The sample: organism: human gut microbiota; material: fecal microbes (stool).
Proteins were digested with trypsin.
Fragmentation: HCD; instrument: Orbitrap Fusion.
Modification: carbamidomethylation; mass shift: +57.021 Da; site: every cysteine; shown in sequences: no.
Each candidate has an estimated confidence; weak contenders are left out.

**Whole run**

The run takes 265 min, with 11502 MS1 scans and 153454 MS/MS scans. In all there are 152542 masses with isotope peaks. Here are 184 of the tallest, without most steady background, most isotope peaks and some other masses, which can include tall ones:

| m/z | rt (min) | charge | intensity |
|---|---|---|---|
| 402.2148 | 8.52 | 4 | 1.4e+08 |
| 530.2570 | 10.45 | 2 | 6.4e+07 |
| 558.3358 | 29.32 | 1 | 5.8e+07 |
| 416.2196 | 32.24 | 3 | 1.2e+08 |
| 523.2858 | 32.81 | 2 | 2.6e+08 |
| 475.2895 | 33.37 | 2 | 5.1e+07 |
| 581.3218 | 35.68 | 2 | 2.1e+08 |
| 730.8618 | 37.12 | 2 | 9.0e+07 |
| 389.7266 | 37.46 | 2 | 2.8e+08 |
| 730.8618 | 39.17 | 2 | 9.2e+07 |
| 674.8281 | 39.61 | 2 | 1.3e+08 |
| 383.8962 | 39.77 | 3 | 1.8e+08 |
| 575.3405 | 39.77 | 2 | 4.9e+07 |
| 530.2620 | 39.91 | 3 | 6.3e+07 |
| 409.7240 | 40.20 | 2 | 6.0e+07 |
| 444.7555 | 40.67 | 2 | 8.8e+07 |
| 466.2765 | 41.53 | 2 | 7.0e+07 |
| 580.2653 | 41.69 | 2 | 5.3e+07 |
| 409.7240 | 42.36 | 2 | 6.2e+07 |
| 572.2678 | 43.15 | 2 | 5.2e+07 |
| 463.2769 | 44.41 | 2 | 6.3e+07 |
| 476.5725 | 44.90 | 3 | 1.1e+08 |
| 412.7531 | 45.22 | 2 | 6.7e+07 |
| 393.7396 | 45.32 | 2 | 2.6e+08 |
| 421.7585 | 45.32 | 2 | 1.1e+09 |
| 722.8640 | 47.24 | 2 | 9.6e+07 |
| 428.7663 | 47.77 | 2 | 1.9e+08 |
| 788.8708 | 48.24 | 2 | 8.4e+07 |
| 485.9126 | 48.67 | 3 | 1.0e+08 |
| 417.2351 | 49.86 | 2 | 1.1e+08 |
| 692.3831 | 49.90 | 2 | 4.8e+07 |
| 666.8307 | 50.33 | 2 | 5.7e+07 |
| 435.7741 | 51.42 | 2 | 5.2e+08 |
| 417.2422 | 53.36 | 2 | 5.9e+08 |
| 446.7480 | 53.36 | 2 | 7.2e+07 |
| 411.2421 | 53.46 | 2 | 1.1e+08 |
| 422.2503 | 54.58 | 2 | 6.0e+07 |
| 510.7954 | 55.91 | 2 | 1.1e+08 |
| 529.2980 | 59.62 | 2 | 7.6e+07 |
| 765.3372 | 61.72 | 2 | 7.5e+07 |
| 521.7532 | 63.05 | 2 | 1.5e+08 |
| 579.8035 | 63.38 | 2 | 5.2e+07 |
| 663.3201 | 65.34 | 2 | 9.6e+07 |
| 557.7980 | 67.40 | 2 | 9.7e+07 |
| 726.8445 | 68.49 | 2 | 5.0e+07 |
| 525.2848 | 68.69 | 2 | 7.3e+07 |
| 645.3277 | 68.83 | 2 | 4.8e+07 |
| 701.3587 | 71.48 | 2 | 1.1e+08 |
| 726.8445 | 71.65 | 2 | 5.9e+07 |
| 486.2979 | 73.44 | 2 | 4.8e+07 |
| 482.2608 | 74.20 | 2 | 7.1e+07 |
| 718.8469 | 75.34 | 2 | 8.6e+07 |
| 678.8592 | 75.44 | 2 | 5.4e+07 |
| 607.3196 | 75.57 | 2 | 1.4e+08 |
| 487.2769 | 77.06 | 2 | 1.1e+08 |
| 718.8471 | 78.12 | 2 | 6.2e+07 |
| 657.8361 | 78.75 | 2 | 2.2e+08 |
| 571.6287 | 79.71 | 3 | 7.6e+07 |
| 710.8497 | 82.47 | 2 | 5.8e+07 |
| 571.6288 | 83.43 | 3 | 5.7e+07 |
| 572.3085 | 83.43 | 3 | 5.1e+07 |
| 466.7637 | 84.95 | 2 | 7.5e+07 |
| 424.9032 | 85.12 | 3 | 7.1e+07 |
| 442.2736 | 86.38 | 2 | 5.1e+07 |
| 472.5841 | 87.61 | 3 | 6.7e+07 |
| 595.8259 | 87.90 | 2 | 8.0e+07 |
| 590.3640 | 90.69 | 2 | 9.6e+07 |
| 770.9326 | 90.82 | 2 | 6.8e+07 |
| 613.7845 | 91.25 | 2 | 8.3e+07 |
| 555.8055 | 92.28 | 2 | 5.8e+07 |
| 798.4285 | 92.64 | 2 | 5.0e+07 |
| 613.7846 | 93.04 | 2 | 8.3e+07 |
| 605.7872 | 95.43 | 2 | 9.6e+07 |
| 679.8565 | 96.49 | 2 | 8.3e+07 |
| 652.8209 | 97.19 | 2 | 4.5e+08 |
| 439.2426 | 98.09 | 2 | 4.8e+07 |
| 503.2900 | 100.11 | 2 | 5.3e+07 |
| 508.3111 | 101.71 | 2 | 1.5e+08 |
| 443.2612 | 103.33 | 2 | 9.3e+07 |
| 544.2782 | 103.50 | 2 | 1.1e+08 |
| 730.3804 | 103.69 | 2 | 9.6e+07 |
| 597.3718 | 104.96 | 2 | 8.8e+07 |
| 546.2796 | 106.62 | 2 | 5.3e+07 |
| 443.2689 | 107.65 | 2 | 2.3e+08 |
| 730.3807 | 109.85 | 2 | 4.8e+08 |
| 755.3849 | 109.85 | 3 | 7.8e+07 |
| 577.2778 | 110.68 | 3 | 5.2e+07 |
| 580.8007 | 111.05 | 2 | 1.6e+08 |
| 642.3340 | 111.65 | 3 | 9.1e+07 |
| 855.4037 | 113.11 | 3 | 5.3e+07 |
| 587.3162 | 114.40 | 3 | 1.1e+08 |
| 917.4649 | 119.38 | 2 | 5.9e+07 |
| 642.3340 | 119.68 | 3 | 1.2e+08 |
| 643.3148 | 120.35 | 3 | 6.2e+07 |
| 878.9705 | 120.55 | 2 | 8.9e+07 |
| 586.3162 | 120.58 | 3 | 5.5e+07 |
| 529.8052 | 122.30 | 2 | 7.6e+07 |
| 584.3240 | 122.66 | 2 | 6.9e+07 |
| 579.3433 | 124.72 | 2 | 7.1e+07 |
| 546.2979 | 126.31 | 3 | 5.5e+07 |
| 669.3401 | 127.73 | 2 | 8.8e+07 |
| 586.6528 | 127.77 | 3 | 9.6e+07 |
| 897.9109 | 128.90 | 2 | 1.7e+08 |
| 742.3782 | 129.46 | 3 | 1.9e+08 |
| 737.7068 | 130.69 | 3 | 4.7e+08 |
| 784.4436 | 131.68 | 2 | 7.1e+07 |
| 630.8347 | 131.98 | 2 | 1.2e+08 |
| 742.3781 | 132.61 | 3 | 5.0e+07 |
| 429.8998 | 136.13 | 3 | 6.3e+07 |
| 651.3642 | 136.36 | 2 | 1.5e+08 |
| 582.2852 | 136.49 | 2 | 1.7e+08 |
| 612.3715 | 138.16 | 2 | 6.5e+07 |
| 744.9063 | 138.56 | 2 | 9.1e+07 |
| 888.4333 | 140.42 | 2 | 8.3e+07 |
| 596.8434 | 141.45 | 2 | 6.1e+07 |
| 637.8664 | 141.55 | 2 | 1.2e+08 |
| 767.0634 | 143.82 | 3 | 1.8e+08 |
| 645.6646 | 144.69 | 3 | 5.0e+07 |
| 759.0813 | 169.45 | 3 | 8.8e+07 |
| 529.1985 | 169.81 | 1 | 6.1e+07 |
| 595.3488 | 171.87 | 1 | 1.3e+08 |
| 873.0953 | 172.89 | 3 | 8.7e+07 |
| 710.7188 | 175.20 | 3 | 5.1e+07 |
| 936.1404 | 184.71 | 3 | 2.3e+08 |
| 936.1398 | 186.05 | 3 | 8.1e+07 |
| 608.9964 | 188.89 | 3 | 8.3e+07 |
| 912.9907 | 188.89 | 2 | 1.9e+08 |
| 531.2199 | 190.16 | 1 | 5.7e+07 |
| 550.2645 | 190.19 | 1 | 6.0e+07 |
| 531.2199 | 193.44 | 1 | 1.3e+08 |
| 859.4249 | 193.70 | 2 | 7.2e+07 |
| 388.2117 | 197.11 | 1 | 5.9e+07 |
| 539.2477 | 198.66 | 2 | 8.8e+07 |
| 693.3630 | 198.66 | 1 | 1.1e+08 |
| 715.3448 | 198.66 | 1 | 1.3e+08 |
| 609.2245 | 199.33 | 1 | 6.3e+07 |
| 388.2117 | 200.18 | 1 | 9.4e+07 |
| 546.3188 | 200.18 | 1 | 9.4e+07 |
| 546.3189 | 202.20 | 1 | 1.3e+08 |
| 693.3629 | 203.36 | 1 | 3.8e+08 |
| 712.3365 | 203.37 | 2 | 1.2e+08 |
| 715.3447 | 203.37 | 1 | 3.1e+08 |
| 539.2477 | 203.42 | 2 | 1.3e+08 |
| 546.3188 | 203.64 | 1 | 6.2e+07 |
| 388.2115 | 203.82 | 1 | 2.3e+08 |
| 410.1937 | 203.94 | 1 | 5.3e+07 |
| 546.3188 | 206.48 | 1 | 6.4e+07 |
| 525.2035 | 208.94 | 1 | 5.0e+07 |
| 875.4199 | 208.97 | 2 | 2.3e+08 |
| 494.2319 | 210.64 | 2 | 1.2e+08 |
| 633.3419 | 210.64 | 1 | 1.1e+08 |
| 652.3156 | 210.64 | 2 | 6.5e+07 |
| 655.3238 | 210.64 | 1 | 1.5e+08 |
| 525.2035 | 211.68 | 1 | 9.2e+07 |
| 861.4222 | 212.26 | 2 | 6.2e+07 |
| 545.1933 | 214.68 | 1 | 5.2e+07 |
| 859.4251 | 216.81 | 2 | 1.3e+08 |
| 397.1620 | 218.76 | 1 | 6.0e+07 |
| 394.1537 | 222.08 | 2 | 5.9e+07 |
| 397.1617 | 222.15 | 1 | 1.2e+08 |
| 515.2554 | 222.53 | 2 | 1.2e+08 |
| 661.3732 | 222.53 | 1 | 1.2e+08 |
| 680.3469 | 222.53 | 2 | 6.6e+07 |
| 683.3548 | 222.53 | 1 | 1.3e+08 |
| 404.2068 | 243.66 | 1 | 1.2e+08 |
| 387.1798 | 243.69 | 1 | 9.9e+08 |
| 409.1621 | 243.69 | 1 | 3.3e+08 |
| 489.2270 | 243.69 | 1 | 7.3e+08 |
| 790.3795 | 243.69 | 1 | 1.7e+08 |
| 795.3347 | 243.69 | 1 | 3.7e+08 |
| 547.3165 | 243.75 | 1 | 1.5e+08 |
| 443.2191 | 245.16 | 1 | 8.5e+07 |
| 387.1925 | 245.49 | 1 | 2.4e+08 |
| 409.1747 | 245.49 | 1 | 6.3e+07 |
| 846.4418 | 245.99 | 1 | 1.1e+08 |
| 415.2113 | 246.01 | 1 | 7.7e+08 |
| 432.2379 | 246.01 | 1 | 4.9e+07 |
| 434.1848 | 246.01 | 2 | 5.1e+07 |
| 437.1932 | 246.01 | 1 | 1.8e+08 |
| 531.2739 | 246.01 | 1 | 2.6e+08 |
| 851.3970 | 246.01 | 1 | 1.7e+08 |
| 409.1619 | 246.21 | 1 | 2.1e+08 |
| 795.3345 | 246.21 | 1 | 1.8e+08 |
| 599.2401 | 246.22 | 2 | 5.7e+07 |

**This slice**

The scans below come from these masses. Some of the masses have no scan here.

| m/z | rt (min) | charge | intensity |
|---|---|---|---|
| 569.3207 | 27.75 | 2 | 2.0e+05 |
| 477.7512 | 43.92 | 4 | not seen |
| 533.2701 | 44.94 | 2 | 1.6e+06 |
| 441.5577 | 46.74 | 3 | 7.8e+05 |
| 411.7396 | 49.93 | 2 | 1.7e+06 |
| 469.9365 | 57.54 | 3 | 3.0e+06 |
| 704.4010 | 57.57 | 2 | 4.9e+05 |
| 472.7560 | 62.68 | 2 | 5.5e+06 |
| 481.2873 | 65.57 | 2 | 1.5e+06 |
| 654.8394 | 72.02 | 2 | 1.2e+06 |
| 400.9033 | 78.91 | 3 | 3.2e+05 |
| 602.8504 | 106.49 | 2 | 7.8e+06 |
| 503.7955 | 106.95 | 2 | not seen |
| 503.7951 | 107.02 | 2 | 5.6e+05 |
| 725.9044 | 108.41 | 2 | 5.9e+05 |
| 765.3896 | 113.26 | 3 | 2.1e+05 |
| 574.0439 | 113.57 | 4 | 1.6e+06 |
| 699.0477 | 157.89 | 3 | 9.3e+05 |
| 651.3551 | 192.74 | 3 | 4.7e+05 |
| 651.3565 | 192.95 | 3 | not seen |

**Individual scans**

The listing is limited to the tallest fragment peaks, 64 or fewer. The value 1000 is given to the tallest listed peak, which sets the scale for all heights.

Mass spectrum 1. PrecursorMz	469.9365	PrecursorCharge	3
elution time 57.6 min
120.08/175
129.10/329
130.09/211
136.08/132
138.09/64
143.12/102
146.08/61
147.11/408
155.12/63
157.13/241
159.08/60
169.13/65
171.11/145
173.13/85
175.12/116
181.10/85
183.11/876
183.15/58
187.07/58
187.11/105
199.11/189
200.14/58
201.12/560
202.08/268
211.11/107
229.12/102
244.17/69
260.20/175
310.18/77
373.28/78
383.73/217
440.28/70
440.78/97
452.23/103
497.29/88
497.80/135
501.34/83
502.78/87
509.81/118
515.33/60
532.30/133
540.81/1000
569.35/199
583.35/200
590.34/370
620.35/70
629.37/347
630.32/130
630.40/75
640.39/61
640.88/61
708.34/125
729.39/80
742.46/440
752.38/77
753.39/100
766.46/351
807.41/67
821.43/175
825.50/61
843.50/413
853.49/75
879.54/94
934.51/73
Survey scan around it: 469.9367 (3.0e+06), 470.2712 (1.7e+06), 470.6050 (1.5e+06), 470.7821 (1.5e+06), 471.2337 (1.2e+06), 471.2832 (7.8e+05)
ID: EVVSNLHQQLIK - 0.99
Fragment matches: 129.10 is y1-H2O; 130.09 is y1-NH3; 147.11 is y1; 201.12 is a2; 211.11 is b2-H2O; 229.12 is b2; 260.20 is y2; 310.18 is b3-H2O; 373.28 is y3; 383.73 is y6++; 440.28 is y7++; 452.23 is int SNLH; 497.29 is y8++; 501.34 is y4; 532.30 is y9-NH3++; 540.81 is y9++; 590.34 is y10++; 766.46 is y6; 879.54 is y7
Probable co-eluting peptide: PTINQLVR [z=2] - 175.12 is y1; 199.11 is b2; 515.33 is y4; 629.37 is y5; 742.46 is y6; 843.50 is y7

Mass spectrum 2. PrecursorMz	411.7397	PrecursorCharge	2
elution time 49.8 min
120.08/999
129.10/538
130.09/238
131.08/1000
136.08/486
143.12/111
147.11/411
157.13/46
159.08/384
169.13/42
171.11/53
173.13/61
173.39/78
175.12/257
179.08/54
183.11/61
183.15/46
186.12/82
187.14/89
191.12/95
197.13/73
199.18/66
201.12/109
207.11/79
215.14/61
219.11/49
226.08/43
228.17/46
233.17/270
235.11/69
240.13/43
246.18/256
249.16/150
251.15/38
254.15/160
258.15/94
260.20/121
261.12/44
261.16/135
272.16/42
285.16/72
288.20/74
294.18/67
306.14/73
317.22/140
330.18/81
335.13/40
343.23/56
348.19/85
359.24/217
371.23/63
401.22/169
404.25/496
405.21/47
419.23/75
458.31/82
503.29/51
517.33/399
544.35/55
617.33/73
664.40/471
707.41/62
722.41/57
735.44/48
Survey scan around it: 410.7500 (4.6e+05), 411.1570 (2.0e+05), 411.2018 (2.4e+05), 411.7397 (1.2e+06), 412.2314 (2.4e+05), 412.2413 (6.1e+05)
ID: SAFLSAVK - 0.99
Fragment matches: 120.08 is imm(F); 129.10 is y1-H2O; 130.09 is y1-NH3; 131.08 is a2; 143.12 is int AV-CO; 147.11 is y1; 159.08 is b2; 171.11 is int AV; 173.13 is int LS-CO; 183.11 is int LS-H2O; 191.12 is int AF-CO; 201.12 is int LS; 219.11 is int AF; 228.17 is y2-H2O; 233.17 is int FL-CO; 240.13 is int SAV-H2O; 246.18 is y2; 254.15 is int LSA-H2O; 258.15 is int SAV; 261.16 is int FL; 272.16 is int LSA; 306.14 is b3; 317.22 is y3; 330.18 is int FLS-H2O; 348.19 is int FLS; 371.23 is int LSAV; 401.22 is b4-H2O; 404.25 is y4; 419.23 is b4; 517.33 is y5; 664.40 is y6; 735.44 is y7

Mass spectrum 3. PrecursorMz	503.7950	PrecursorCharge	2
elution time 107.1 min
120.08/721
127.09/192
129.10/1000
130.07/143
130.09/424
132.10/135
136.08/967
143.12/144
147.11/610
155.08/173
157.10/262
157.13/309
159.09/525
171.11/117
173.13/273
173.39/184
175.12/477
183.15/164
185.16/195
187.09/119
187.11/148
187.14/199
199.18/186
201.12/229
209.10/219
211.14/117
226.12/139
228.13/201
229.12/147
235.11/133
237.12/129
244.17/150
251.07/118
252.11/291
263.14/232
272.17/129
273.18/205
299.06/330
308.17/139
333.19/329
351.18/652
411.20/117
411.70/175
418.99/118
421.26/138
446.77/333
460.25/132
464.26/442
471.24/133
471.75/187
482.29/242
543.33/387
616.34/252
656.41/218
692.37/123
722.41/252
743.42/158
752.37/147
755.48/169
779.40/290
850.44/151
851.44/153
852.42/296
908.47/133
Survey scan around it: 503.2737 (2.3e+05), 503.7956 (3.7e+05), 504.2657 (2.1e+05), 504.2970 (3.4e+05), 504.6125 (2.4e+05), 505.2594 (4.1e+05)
ID: (+43.01)-AHVIPIWK - 0.90
Fragment matches: 129.10 is y1-H2O; 130.09 is y1-NH3; 147.11 is y1; 159.09 is imm(W); 252.11 is b2; 333.19 is y2; 351.18 is b3; 446.77 is y7++; 464.26 is b4; 543.33 is y4; 656.41 is y5; 755.48 is y6

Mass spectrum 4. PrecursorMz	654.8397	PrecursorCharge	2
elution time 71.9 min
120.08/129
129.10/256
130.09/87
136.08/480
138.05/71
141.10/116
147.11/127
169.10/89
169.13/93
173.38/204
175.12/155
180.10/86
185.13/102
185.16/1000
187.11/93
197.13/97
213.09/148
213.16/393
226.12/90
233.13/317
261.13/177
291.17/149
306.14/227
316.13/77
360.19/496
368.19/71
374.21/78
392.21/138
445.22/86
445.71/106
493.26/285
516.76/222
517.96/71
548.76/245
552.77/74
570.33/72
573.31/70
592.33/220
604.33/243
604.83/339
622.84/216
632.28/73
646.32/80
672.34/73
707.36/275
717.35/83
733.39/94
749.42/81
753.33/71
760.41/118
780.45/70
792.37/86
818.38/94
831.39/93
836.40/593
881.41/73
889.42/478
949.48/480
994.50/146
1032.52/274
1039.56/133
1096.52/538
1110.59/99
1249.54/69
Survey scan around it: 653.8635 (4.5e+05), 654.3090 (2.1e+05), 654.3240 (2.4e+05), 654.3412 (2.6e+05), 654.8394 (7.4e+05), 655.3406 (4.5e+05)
ID: VIM(+15.99)IEDVTTSGK - 0.99
Fragment matches: 129.10 is y1-H2O; 130.09 is y1-NH3; 147.11 is y1; 185.16 is a2; 187.11 is y2-NH3; 213.16 is b2; 233.13 is int IM(+15.99)-CO; 261.13 is int IM(+15.99); 291.17 is y3; 360.19 is b3; 374.21 is int IM(+15.99)I; 392.21 is y4; 493.26 is y5; 516.76 is y10-CH4SO++; 548.76 is y10++; 592.33 is y6; 622.84 is parent-CH4SO++; 646.32 is parent-NH3++; 707.36 is y7; 717.35 is b6; 818.38 is y8-H2O; 836.40 is y8; 949.48 is y9; 1032.52 is y10-CH4SO; 1096.52 is y10

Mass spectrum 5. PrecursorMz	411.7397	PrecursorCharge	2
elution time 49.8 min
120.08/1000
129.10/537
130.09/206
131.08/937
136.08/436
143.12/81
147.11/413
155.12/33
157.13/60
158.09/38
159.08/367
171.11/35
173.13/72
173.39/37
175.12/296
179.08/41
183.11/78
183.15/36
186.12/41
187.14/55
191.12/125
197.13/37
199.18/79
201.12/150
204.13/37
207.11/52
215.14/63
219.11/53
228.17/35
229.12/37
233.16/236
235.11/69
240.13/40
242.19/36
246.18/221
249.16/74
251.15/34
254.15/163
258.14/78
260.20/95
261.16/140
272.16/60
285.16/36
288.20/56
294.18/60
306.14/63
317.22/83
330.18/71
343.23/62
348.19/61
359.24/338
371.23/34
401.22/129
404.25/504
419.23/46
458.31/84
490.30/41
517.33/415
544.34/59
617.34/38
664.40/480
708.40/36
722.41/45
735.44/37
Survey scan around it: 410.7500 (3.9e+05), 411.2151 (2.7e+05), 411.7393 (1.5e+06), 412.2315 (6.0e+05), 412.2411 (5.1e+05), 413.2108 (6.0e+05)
Same precursor as scan 2 and at about the same time. Recurring here: scan 2's b4, y1, y2, y3, y4, y5, y6 and y7.
ID: SAFLSAVK - 0.99
Fragment matches: 120.08 is imm(F); 129.10 is y1-H2O; 130.09 is y1-NH3; 131.08 is a2; 143.12 is int AV-CO; 147.11 is y1; 159.08 is b2; 171.11 is int AV; 173.13 is int LS-CO; 183.11 is int LS-H2O; 191.12 is int AF-CO; 201.12 is int LS; 219.11 is int AF; 228.17 is y2-H2O; 233.16 is int FL-CO; 240.13 is int SAV-H2O; 246.18 is y2; 254.15 is int LSA-H2O; 258.14 is int SAV; 261.16 is int FL; 272.16 is int LSA; 306.14 is b3; 317.22 is y3; 330.18 is int FLS-H2O; 348.19 is int FLS; 371.23 is int LSAV; 401.22 is b4-H2O; 404.25 is y4; 419.23 is b4; 517.33 is y5; 664.40 is y6; 735.44 is y7

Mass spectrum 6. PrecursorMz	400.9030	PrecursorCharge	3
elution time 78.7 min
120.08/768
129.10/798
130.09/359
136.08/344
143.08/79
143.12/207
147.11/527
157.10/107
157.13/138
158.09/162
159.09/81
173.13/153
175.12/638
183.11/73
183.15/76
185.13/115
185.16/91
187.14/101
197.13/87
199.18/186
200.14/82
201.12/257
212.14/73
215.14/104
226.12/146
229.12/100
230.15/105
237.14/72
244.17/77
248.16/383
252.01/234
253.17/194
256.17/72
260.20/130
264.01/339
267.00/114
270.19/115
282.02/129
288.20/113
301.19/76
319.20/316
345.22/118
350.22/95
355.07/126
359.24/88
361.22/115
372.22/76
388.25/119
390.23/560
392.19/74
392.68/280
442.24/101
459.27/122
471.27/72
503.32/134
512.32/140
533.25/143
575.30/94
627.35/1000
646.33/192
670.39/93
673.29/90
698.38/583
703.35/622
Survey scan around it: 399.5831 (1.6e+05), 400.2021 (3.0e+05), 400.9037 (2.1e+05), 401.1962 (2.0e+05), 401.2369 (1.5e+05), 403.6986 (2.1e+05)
ID: LRLEDALAATK - 0.90 or LRIEDALAATK - 0.10
Fragment matches under the best match: 129.10 is y1-H2O; 130.09 is y1-NH3; 147.11 is y1; 230.15 is y2-H2O; 248.16 is y2; 253.17 is b2-NH3; 256.17 is int ALA; 270.19 is b2; 301.19 is y3-H2O; 319.20 is y3; 372.22 is y4-H2O; 390.23 is y4; 503.32 is y5; 512.32 is b4; 627.35 is b5; 670.39 is a6; 698.38 is b6

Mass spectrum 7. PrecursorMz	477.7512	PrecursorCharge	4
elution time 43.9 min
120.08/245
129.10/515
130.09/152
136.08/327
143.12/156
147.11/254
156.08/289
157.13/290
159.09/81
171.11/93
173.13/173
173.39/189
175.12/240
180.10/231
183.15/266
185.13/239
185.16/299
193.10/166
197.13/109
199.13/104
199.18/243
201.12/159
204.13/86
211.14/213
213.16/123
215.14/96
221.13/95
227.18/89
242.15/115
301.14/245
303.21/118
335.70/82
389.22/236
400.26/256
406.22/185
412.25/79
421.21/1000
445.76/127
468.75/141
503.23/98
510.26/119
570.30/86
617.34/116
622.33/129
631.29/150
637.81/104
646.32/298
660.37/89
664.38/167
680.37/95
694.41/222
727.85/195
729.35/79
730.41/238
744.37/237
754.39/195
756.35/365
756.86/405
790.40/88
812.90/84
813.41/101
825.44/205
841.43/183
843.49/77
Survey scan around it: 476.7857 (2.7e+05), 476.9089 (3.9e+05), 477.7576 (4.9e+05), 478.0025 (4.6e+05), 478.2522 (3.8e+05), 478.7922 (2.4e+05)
ID: IAVIGYGSQGHAHSQNLR - 0.99
Fragment matches: 136.08 is imm(Y); 157.13 is a2; 175.12 is y1; 185.13 is b2; 510.26 is y9++; 617.34 is y5; 646.32 is y12++; 727.85 is y13++; 754.39 is y6; 812.90 is y15++; 825.44 is y7

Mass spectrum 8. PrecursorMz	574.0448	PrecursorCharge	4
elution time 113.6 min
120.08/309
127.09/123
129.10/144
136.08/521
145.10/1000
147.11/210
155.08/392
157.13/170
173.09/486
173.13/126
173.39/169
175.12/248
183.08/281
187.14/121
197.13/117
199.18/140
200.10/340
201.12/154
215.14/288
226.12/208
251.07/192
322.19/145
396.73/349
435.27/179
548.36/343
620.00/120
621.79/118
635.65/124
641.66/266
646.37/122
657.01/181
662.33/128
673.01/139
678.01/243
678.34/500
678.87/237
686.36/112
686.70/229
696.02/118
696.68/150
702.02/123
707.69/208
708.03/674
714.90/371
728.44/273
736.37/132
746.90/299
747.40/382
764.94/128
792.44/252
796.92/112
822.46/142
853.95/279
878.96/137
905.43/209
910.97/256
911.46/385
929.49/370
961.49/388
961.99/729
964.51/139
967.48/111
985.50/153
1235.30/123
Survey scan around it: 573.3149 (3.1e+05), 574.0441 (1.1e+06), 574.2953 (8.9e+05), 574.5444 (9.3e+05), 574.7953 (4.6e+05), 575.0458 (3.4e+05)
ID: ATAQTDNVHRPFYPM(+15.99)LIFR - 0.99
Fragment matches: 120.08 is imm(F); 136.08 is imm(Y); 145.10 is a2; 155.08 is b2-H2O; 173.09 is b2; 175.12 is y1; 226.12 is b3-H2O; 322.19 is y2; 396.73 is y6++; 435.27 is y3; 548.36 is y4; 707.69 is y17+++; 714.90 is y11-CH4SO++; 728.44 is y6-CH4SO; 746.90 is y11++; 747.40 is y11++ isotope; 792.44 is y6; 878.96 is y14-CH4SO++; 910.97 is y14++; 911.46 is y14++ isotope; 929.49 is y15-CH4SO++; 961.49 is y15++; 961.99 is y15++ isotope

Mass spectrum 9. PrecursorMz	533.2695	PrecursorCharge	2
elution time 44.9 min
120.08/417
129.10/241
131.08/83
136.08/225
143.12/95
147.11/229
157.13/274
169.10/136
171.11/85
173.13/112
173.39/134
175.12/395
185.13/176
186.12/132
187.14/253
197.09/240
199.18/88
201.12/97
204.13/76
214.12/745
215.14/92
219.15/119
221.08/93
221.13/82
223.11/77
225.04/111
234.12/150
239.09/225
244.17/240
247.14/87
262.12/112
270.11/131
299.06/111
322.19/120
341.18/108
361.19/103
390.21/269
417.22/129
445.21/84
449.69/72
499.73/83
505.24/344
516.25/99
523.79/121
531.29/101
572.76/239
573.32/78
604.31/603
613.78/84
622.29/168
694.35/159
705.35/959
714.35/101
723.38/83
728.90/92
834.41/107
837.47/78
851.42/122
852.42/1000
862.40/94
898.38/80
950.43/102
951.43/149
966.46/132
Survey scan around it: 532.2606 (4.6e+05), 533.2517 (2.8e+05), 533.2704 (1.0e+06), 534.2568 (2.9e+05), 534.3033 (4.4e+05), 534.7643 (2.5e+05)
ID: VNFTVDNTR - 0.99
Fragment matches: 120.08 is imm(F); 173.13 is int TV-CO; 175.12 is y1; 186.12 is a2; 197.09 is b2-NH3; 201.12 is int TV; 214.12 is b2; 234.12 is int NF-CO; 262.12 is int NF; 361.19 is b3; 390.21 is y3; 445.21 is b4-NH3; 505.24 is y4; 604.31 is y5; 705.35 is y6; 834.41 is y7-H2O; 852.42 is y7; 966.46 is y8

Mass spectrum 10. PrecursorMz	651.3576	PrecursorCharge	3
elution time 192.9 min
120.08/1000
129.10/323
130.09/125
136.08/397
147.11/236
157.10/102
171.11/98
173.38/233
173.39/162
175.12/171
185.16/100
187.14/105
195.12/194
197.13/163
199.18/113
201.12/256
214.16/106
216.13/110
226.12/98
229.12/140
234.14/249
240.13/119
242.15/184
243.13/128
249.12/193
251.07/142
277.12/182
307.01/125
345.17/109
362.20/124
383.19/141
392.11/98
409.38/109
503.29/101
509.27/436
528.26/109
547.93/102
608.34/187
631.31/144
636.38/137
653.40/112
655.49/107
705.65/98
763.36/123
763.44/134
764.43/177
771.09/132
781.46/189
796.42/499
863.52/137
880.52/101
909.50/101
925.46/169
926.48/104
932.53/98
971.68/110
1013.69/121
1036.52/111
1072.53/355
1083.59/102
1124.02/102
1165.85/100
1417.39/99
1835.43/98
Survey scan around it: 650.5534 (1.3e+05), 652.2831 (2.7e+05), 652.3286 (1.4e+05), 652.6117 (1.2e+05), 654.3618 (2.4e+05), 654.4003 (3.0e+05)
ID: QILINAAGVFESTVFQSK - 0.99
Fragment matches: 120.08 is imm(F); 129.10 is y1-H2O; 130.09 is y1-NH3; 147.11 is y1; 157.10 is int GV; 201.12 is int TV; 214.16 is a2; 216.13 is y2-H2O; 234.14 is y2; 242.15 is b2; 249.12 is int FE-CO; 277.12 is int FE; 345.17 is y3-NH3; 362.20 is y3; 509.27 is y4; 528.26 is y9-NH3++; 608.34 is y5; 636.38 is b6-NH3; 653.40 is b6; 763.44 is b8-H2O; 764.43 is b8-NH3; 781.46 is b8; 796.42 is y7; 880.52 is b9; 925.46 is y8; 1072.53 is y9

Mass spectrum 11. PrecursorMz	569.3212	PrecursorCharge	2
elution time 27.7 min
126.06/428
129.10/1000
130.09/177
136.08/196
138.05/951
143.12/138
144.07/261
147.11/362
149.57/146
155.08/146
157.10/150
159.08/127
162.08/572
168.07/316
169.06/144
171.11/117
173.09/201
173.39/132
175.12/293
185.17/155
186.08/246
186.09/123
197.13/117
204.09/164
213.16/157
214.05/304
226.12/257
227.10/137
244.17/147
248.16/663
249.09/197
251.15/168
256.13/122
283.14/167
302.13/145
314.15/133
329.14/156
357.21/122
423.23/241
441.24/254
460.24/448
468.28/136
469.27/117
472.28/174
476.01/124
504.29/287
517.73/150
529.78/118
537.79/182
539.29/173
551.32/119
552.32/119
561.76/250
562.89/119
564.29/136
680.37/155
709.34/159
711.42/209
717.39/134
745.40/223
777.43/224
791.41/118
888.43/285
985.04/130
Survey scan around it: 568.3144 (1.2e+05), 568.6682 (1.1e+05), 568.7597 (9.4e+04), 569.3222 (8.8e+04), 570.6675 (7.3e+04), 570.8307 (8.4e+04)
ID: ANQLHLNVTK - 0.99
Fragment matches: 129.10 is y1-H2O; 130.09 is y1-NH3; 147.11 is y1; 169.06 is b2-NH3; 186.09 is b2; 248.16 is y2; 314.15 is b3; 564.29 is b5; 711.42 is y6; 791.41 is b7

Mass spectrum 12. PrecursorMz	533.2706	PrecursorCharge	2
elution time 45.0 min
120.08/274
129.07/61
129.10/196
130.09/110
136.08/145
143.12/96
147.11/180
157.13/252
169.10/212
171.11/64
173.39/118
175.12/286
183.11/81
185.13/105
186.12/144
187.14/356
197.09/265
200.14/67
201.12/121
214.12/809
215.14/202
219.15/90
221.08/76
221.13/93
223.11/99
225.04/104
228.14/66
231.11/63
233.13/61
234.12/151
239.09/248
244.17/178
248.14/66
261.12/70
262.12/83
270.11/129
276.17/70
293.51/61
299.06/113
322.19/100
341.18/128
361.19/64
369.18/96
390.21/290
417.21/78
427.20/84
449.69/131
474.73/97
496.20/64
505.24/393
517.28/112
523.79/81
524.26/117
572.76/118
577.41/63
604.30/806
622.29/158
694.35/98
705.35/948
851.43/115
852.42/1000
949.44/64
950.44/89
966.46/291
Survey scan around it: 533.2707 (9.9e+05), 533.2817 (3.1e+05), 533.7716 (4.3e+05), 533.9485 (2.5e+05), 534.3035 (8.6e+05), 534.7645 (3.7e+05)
Same precursor as scan 9 and at about the same time. Recurring here: that scan's b3, y1, y3, y4, y5, y6, y7 and y8.
ID: VNFTVDNTR - 0.99
Fragment matches: 120.08 is imm(F); 175.12 is y1; 183.11 is int TV-H2O; 186.12 is a2; 197.09 is b2-NH3; 201.12 is int TV; 214.12 is b2; 234.12 is int NF-CO; 262.12 is int NF; 276.17 is y2; 361.19 is b3; 390.21 is y3; 474.73 is y8-H2O++; 505.24 is y4; 524.26 is parent-H2O++; 604.30 is y5; 705.35 is y6; 852.42 is y7; 949.44 is y8-NH3; 966.46 is y8

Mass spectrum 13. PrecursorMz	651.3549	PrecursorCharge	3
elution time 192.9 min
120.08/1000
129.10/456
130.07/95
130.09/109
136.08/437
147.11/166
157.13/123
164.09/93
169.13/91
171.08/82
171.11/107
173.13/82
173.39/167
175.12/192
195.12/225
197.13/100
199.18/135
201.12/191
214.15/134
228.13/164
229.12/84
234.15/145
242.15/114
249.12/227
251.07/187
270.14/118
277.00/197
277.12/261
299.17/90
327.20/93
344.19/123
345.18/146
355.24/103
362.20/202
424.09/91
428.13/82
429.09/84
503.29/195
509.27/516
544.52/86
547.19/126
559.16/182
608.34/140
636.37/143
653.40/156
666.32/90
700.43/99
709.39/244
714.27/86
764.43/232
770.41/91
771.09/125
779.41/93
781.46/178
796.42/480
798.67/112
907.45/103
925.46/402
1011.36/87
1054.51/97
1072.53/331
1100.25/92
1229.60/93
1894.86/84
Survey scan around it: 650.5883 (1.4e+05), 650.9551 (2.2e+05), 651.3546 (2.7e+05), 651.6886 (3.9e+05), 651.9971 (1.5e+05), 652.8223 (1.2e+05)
Same precursor as scan 10 and at about the same time. Shared peaks include that scan's y1, y2, y3, y4, y5, y7, y8 and y9.
ID: QILINAAGVFESTVFQSK - 0.99
Fragment matches: 120.08 is imm(F); 129.10 is y1-H2O; 130.09 is y1-NH3; 147.11 is y1; 173.13 is int TV-CO; 201.12 is int TV; 214.15 is a2; 228.13 is int IN; 234.15 is y2; 242.15 is b2; 249.12 is int FE-CO; 277.12 is int FE; 299.17 is int INA; 344.19 is y3-H2O; 345.18 is y3-NH3; 355.24 is b3; 362.20 is y3; 509.27 is y4; 608.34 is y5; 636.37 is b6-NH3; 653.40 is b6; 709.39 is y6; 764.43 is b8-NH3; 781.46 is b8; 796.42 is y7; 907.45 is y8-H2O; 925.46 is y8; 1072.53 is y9

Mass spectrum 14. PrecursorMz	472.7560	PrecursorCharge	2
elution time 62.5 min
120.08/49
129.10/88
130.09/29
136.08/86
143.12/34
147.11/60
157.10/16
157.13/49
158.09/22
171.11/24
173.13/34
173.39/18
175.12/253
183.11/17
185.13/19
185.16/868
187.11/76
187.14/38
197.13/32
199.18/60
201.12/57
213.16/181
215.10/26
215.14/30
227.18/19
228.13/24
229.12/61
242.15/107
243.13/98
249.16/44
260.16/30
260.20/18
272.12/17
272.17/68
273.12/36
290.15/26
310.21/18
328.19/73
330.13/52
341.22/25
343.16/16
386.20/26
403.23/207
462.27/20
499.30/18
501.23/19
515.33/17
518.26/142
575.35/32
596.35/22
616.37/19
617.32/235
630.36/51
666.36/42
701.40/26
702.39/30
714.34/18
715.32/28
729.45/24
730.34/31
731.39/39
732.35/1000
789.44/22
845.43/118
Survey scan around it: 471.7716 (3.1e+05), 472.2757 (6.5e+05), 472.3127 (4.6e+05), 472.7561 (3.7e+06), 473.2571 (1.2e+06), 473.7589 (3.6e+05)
ID: VIDVDLDR - 0.50 or VLDVDLDR - 0.50
Fragment matches under the best match: 158.09 is y1-NH3; 175.12 is y1; 185.16 is a2; 187.11 is int DV-CO; 201.12 is int ID-CO; 213.16 is b2; 215.10 is int DV; 229.12 is int ID; 273.12 is y2-NH3; 290.15 is y2; 328.19 is b3; 330.13 is int DVD; 386.20 is y3-NH3; 403.23 is y3; 501.23 is y4-NH3; 518.26 is y4; 617.32 is y5; 714.34 is y6-H2O; 715.32 is y6-NH3; 732.35 is y6; 845.43 is y7

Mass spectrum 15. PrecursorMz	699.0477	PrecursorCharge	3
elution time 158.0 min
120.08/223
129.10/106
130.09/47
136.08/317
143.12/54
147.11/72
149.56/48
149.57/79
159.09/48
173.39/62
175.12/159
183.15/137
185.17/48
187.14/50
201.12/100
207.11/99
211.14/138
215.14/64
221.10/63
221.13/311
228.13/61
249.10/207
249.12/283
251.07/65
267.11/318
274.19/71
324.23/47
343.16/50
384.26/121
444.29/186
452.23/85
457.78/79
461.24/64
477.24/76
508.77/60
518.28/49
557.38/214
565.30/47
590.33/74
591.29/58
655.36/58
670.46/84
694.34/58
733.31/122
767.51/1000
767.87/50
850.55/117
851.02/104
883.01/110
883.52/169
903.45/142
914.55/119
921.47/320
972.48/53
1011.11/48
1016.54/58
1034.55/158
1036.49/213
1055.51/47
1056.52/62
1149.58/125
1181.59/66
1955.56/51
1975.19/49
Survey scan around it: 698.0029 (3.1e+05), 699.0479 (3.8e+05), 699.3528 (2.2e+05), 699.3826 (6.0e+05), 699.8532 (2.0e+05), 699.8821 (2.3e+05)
ID: EHPLISEELMM(+15.99)PILGIVR isolated at M+2 - 0.98
Fragment matches: 175.12 is y1; 249.10 is b2-H2O; 267.11 is b2; 274.19 is y2; 324.23 is int PLI; 384.26 is y7++; 444.29 is y4; 457.78 is y8++; 477.24 is b4; 557.38 is y5; 590.33 is b5; 655.36 is y17+++; 670.46 is y6; 767.51 is y7; 850.55 is y8-CH4SO; 914.55 is y8

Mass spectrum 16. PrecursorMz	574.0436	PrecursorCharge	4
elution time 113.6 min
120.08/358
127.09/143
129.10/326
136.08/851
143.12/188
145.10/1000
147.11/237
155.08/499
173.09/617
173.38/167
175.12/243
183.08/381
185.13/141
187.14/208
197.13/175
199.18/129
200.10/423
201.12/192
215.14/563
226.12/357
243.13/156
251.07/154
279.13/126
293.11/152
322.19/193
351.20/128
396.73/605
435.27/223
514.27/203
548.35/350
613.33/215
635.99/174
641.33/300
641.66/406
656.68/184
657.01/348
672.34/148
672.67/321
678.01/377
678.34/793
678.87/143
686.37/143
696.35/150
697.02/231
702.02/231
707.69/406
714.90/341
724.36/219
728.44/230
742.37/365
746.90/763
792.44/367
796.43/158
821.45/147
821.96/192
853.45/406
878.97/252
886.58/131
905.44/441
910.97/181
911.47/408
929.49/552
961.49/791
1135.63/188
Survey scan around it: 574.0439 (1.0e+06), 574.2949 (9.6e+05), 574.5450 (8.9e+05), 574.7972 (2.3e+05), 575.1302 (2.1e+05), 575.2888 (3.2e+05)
The same precursor as scan 8 and at about the same time. Shared peaks include scan 8's y3, y4, y6, y6++, y11++, y14++, y15++ and y17+++.
ID: ATAQTDNVHRPFYPM(+15.99)LIFR - 0.99
Fragment matches: 120.08 is imm(F); 136.08 is imm(Y); 145.10 is a2; 155.08 is b2-H2O; 173.09 is b2; 175.12 is y1; 200.10 is int AQ; 226.12 is b3-H2O; 322.19 is y2; 396.73 is y6++; 435.27 is y3; 548.35 is y4; 641.33 is y15+++; 641.66 is y15+++ isotope; 707.69 is y17+++; 714.90 is y11-CH4SO++; 728.44 is y6-CH4SO; 746.90 is y11++; 792.44 is y6; 796.43 is y12++; 821.45 is y13-CH4SO++; 821.96 is y13-CH4SO++ isotope; 853.45 is y13++; 878.97 is y14-CH4SO++; 910.97 is y14++; 929.49 is y15-CH4SO++; 961.49 is y15++; 1135.63 is y9-CH4SO

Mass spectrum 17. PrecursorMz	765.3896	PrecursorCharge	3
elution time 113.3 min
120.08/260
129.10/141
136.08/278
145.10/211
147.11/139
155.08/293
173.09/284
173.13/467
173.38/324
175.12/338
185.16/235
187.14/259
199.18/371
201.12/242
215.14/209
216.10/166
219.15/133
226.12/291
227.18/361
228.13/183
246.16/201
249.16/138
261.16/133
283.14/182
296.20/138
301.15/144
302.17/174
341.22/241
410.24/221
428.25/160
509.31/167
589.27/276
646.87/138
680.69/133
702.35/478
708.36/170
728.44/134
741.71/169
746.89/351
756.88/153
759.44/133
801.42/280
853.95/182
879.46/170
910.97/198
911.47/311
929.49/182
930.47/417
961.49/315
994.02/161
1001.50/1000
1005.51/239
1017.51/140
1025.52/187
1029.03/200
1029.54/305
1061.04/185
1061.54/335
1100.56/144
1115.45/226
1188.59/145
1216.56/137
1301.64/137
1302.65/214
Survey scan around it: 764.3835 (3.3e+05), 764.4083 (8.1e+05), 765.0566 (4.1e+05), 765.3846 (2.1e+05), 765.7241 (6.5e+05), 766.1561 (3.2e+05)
ID: ATAQTDNVHRPFYPM(+15.99)LIFR isolated at M+1 - 0.80 or another sequence or form - 0.20
Fragment matches: 120.08 is imm(F); 136.08 is imm(Y); 145.10 is a2; 155.08 is b2-H2O; 173.09 is b2; 175.12 is y1; 226.12 is b3-H2O; 283.14 is int TAQ-H2O; 301.15 is int TAQ; 728.44 is y6-CH4SO; 746.89 is y11++; 910.97 is y14++; 911.47 is y14++ isotope; 929.49 is y15-CH4SO++; 961.49 is y15++; 1025.52 is y16++; 1029.03 is y17-CH4SO++; 1029.54 is y17-CH4SO++ isotope; 1061.04 is y17++; 1061.54 is y17++ isotope

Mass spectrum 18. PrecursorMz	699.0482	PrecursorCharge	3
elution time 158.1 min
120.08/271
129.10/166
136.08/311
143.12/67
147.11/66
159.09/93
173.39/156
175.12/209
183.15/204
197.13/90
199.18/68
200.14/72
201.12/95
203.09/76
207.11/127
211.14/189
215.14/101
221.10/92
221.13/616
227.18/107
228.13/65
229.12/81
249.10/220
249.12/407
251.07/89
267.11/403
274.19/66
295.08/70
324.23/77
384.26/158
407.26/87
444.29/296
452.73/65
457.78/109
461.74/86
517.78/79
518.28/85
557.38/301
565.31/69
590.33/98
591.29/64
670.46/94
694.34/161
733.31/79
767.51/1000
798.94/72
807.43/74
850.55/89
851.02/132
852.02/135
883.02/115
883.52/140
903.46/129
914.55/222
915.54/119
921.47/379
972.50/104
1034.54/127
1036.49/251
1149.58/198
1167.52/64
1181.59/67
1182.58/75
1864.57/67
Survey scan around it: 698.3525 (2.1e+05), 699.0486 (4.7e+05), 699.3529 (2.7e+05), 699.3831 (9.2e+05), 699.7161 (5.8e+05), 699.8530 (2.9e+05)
ID: EHPLISEELMM(+15.99)PILGIVR isolated at M+2 - 0.98
Fragment matches: 175.12 is y1; 249.10 is b2-H2O; 267.11 is b2; 274.19 is y2; 324.23 is int PLI; 384.26 is y7++; 444.29 is y4; 457.78 is y8++; 557.38 is y5; 590.33 is b5; 670.46 is y6; 767.51 is y7; 850.55 is y8-CH4SO; 914.55 is y8

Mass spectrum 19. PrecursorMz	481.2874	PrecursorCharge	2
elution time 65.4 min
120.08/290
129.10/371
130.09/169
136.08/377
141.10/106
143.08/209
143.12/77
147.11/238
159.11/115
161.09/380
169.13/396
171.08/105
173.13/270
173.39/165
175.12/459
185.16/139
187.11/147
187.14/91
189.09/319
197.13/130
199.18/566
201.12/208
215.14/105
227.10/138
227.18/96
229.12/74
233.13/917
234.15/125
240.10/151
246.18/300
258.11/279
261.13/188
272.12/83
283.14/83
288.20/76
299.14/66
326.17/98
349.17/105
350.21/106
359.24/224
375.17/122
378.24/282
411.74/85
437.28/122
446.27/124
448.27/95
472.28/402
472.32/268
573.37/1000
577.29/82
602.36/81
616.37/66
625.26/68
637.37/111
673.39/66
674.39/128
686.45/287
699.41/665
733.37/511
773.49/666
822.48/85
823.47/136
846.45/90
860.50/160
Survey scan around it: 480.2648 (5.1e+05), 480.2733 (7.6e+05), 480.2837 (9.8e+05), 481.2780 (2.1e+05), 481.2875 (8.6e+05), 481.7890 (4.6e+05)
ID: TSSITLAIR - 0.99
Fragment matches: 161.09 is a2; 171.08 is b2-H2O; 175.12 is y1; 189.09 is b2; 258.11 is b3-H2O; 288.20 is y2; 359.24 is y3; 378.24 is y7-H2O++; 472.28 is parent-H2O++; 472.32 is y4; 573.37 is y5; 686.45 is y6; 773.49 is y7

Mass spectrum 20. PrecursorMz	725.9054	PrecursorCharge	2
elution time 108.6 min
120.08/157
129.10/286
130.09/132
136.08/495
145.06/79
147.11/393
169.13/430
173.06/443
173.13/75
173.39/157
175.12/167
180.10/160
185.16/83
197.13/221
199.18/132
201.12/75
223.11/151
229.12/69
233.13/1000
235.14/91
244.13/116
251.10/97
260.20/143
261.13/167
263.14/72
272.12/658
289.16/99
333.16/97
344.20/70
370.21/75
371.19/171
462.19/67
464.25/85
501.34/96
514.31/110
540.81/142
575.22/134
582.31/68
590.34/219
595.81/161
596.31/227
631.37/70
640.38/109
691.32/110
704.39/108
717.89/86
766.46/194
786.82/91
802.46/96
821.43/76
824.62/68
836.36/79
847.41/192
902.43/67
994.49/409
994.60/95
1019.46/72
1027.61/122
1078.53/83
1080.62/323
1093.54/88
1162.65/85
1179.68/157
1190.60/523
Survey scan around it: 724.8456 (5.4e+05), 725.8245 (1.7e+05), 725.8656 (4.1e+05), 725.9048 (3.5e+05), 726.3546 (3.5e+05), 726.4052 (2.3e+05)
Against scan 1, this peptide measures about 43.01 Da heavier. Recurring here: scan 1's y1, y2, y4, y6, y9++ and y10++. Shifted by that mass: that scan's b2 to 272.12.
ID: (+43.01)-EVVSNLHQQLIK - 0.90
Fragment matches: 129.10 is y1-H2O; 130.09 is y1-NH3; 145.06 is a1; 147.11 is y1; 173.06 is b1; 244.13 is a2; 260.20 is y2; 272.12 is b2; 370.21 is int QQL; 371.19 is b3; 501.34 is y4; 540.81 is y9++; 590.34 is y10++; 596.31 is b10++; 631.37 is y11-NH3++; 766.46 is y6; 1078.53 is b9; 1080.62 is y9; 1162.65 is y10-NH3; 1179.68 is y10

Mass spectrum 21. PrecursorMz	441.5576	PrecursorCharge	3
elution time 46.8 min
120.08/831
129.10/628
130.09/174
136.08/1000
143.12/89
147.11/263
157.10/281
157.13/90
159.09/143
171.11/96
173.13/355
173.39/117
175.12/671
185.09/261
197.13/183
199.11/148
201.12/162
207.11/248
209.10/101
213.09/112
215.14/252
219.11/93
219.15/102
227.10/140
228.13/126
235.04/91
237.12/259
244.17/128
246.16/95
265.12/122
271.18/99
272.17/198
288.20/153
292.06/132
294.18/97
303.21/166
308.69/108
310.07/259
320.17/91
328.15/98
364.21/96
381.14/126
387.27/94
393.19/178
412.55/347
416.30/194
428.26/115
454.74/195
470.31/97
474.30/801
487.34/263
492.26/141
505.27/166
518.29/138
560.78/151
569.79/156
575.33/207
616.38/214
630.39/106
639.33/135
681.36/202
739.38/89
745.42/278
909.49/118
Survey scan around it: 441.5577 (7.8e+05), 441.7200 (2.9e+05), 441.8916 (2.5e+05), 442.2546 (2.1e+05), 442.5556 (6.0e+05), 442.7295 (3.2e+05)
ID: SPETYEEALKR - 0.99
Fragment matches: 136.08 is imm(Y); 157.10 is a2; 175.12 is y1; 185.09 is b2; 244.17 is y4++; 303.21 is y2; 308.69 is y5++; 328.15 is int PET; 364.21 is y6-H2O++; 412.55 is y10+++; 416.30 is y3; 454.74 is y7++; 470.31 is y4-NH3; 487.34 is y4; 505.27 is y8++; 560.78 is y9-H2O++; 569.79 is y9++; 616.38 is y5; 745.42 is y6

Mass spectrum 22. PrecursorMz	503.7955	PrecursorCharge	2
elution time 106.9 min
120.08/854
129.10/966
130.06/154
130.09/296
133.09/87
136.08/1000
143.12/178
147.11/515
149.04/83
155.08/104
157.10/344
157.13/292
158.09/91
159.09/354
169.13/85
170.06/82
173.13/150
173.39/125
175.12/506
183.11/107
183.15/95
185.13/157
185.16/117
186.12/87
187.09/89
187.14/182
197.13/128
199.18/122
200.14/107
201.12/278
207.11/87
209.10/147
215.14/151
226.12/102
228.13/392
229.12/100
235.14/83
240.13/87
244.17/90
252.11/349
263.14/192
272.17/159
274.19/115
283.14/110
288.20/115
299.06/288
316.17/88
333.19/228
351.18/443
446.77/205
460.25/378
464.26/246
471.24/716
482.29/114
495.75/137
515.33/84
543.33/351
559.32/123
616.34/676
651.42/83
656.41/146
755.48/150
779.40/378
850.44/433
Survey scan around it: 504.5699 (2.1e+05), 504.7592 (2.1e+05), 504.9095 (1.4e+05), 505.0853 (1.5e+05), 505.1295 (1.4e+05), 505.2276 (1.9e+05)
The same precursor as scan 3 and at about the same time. Shared peaks include scan 3's b3, b4, y1, y2, y4, y5, y6 and y7++.
ID: (+43.01)-AHVIPIWK - 0.90
Fragment matches: 129.10 is y1-H2O; 130.09 is y1-NH3; 147.11 is y1; 159.09 is imm(W); 252.11 is b2; 316.17 is y2-NH3; 333.19 is y2; 351.18 is b3; 446.77 is y7++; 464.26 is b4; 543.33 is y4; 656.41 is y5; 755.48 is y6

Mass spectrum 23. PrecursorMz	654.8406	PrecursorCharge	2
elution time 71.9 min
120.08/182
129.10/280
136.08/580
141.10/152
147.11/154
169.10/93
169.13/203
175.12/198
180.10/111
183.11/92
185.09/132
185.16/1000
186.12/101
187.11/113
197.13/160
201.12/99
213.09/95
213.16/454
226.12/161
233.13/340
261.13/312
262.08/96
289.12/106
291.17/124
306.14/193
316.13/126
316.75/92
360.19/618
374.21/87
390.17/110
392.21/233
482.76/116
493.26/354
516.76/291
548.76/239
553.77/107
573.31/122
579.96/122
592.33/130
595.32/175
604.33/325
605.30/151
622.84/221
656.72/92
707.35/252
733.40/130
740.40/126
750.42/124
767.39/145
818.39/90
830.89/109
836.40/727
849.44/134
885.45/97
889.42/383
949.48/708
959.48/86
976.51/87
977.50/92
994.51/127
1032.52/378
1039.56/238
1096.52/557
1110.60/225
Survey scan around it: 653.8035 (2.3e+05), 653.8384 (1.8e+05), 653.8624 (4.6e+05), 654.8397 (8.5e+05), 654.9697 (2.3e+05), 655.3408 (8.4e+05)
Same precursor as scan 4 and at about the same time. Shared peaks include scan 4's y4, y5, y6, y7, y8, y9, y10 and y10++.
ID: VIM(+15.99)IEDVTTSGK - 0.99
Fragment matches: 129.10 is y1-H2O; 147.11 is y1; 183.11 is int VT-H2O; 185.16 is a2; 186.12 is y2-H2O; 187.11 is y2-NH3; 201.12 is int VT; 213.16 is b2; 233.13 is int IM(+15.99)-CO; 261.13 is int IM(+15.99); 291.17 is y3; 360.19 is b3; 374.21 is int IM(+15.99)I; 390.17 is int M(+15.99)IE; 392.21 is y4; 493.26 is y5; 516.76 is y10-CH4SO++; 548.76 is y10++; 573.31 is y11-CH4SO++; 592.33 is y6; 605.30 is y11++; 622.84 is parent-CH4SO++; 707.35 is y7; 818.39 is y8-H2O; 836.40 is y8; 949.48 is y9; 1032.52 is y10-CH4SO; 1096.52 is y10

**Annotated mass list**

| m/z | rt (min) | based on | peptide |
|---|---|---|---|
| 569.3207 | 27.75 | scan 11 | ANQLHLNVTK |
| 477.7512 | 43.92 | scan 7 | IAVIGYGSQGHAHSQNLR |
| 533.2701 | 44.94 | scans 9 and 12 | VNFTVDNTR |
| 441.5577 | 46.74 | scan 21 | SPETYEEALKR |
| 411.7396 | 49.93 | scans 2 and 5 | SAFLSAVK |
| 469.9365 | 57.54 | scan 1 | EVVSNLHQQLIK |
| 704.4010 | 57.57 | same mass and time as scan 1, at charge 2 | EVVSNLHQQLIK |
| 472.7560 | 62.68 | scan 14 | VIDVDLDR (I or L uncertain) |
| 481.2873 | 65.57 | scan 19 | TSSITLAIR |
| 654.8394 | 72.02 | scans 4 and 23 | VIM(+15.99)IEDVTTSGK |
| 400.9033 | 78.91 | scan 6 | LRLEDALAATK |
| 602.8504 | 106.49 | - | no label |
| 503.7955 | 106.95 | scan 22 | (+43.01)-AHVIPIWK |
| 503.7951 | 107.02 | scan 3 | (+43.01)-AHVIPIWK |
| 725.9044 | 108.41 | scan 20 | (+43.01)-EVVSNLHQQLIK |
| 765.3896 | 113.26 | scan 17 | ATAQTDNVHRPFYPM(+15.99)LIFR isolated at M+1 (uncertain) |
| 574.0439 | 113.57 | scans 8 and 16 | ATAQTDNVHRPFYPM(+15.99)LIFR |
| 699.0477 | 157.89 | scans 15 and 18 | EHPLISEELMM(+15.99)PILGIVR isolated at M+2 |
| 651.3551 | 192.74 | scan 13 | QILINAAGVFESTVFQSK |
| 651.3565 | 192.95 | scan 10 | QILINAAGVFESTVFQSK |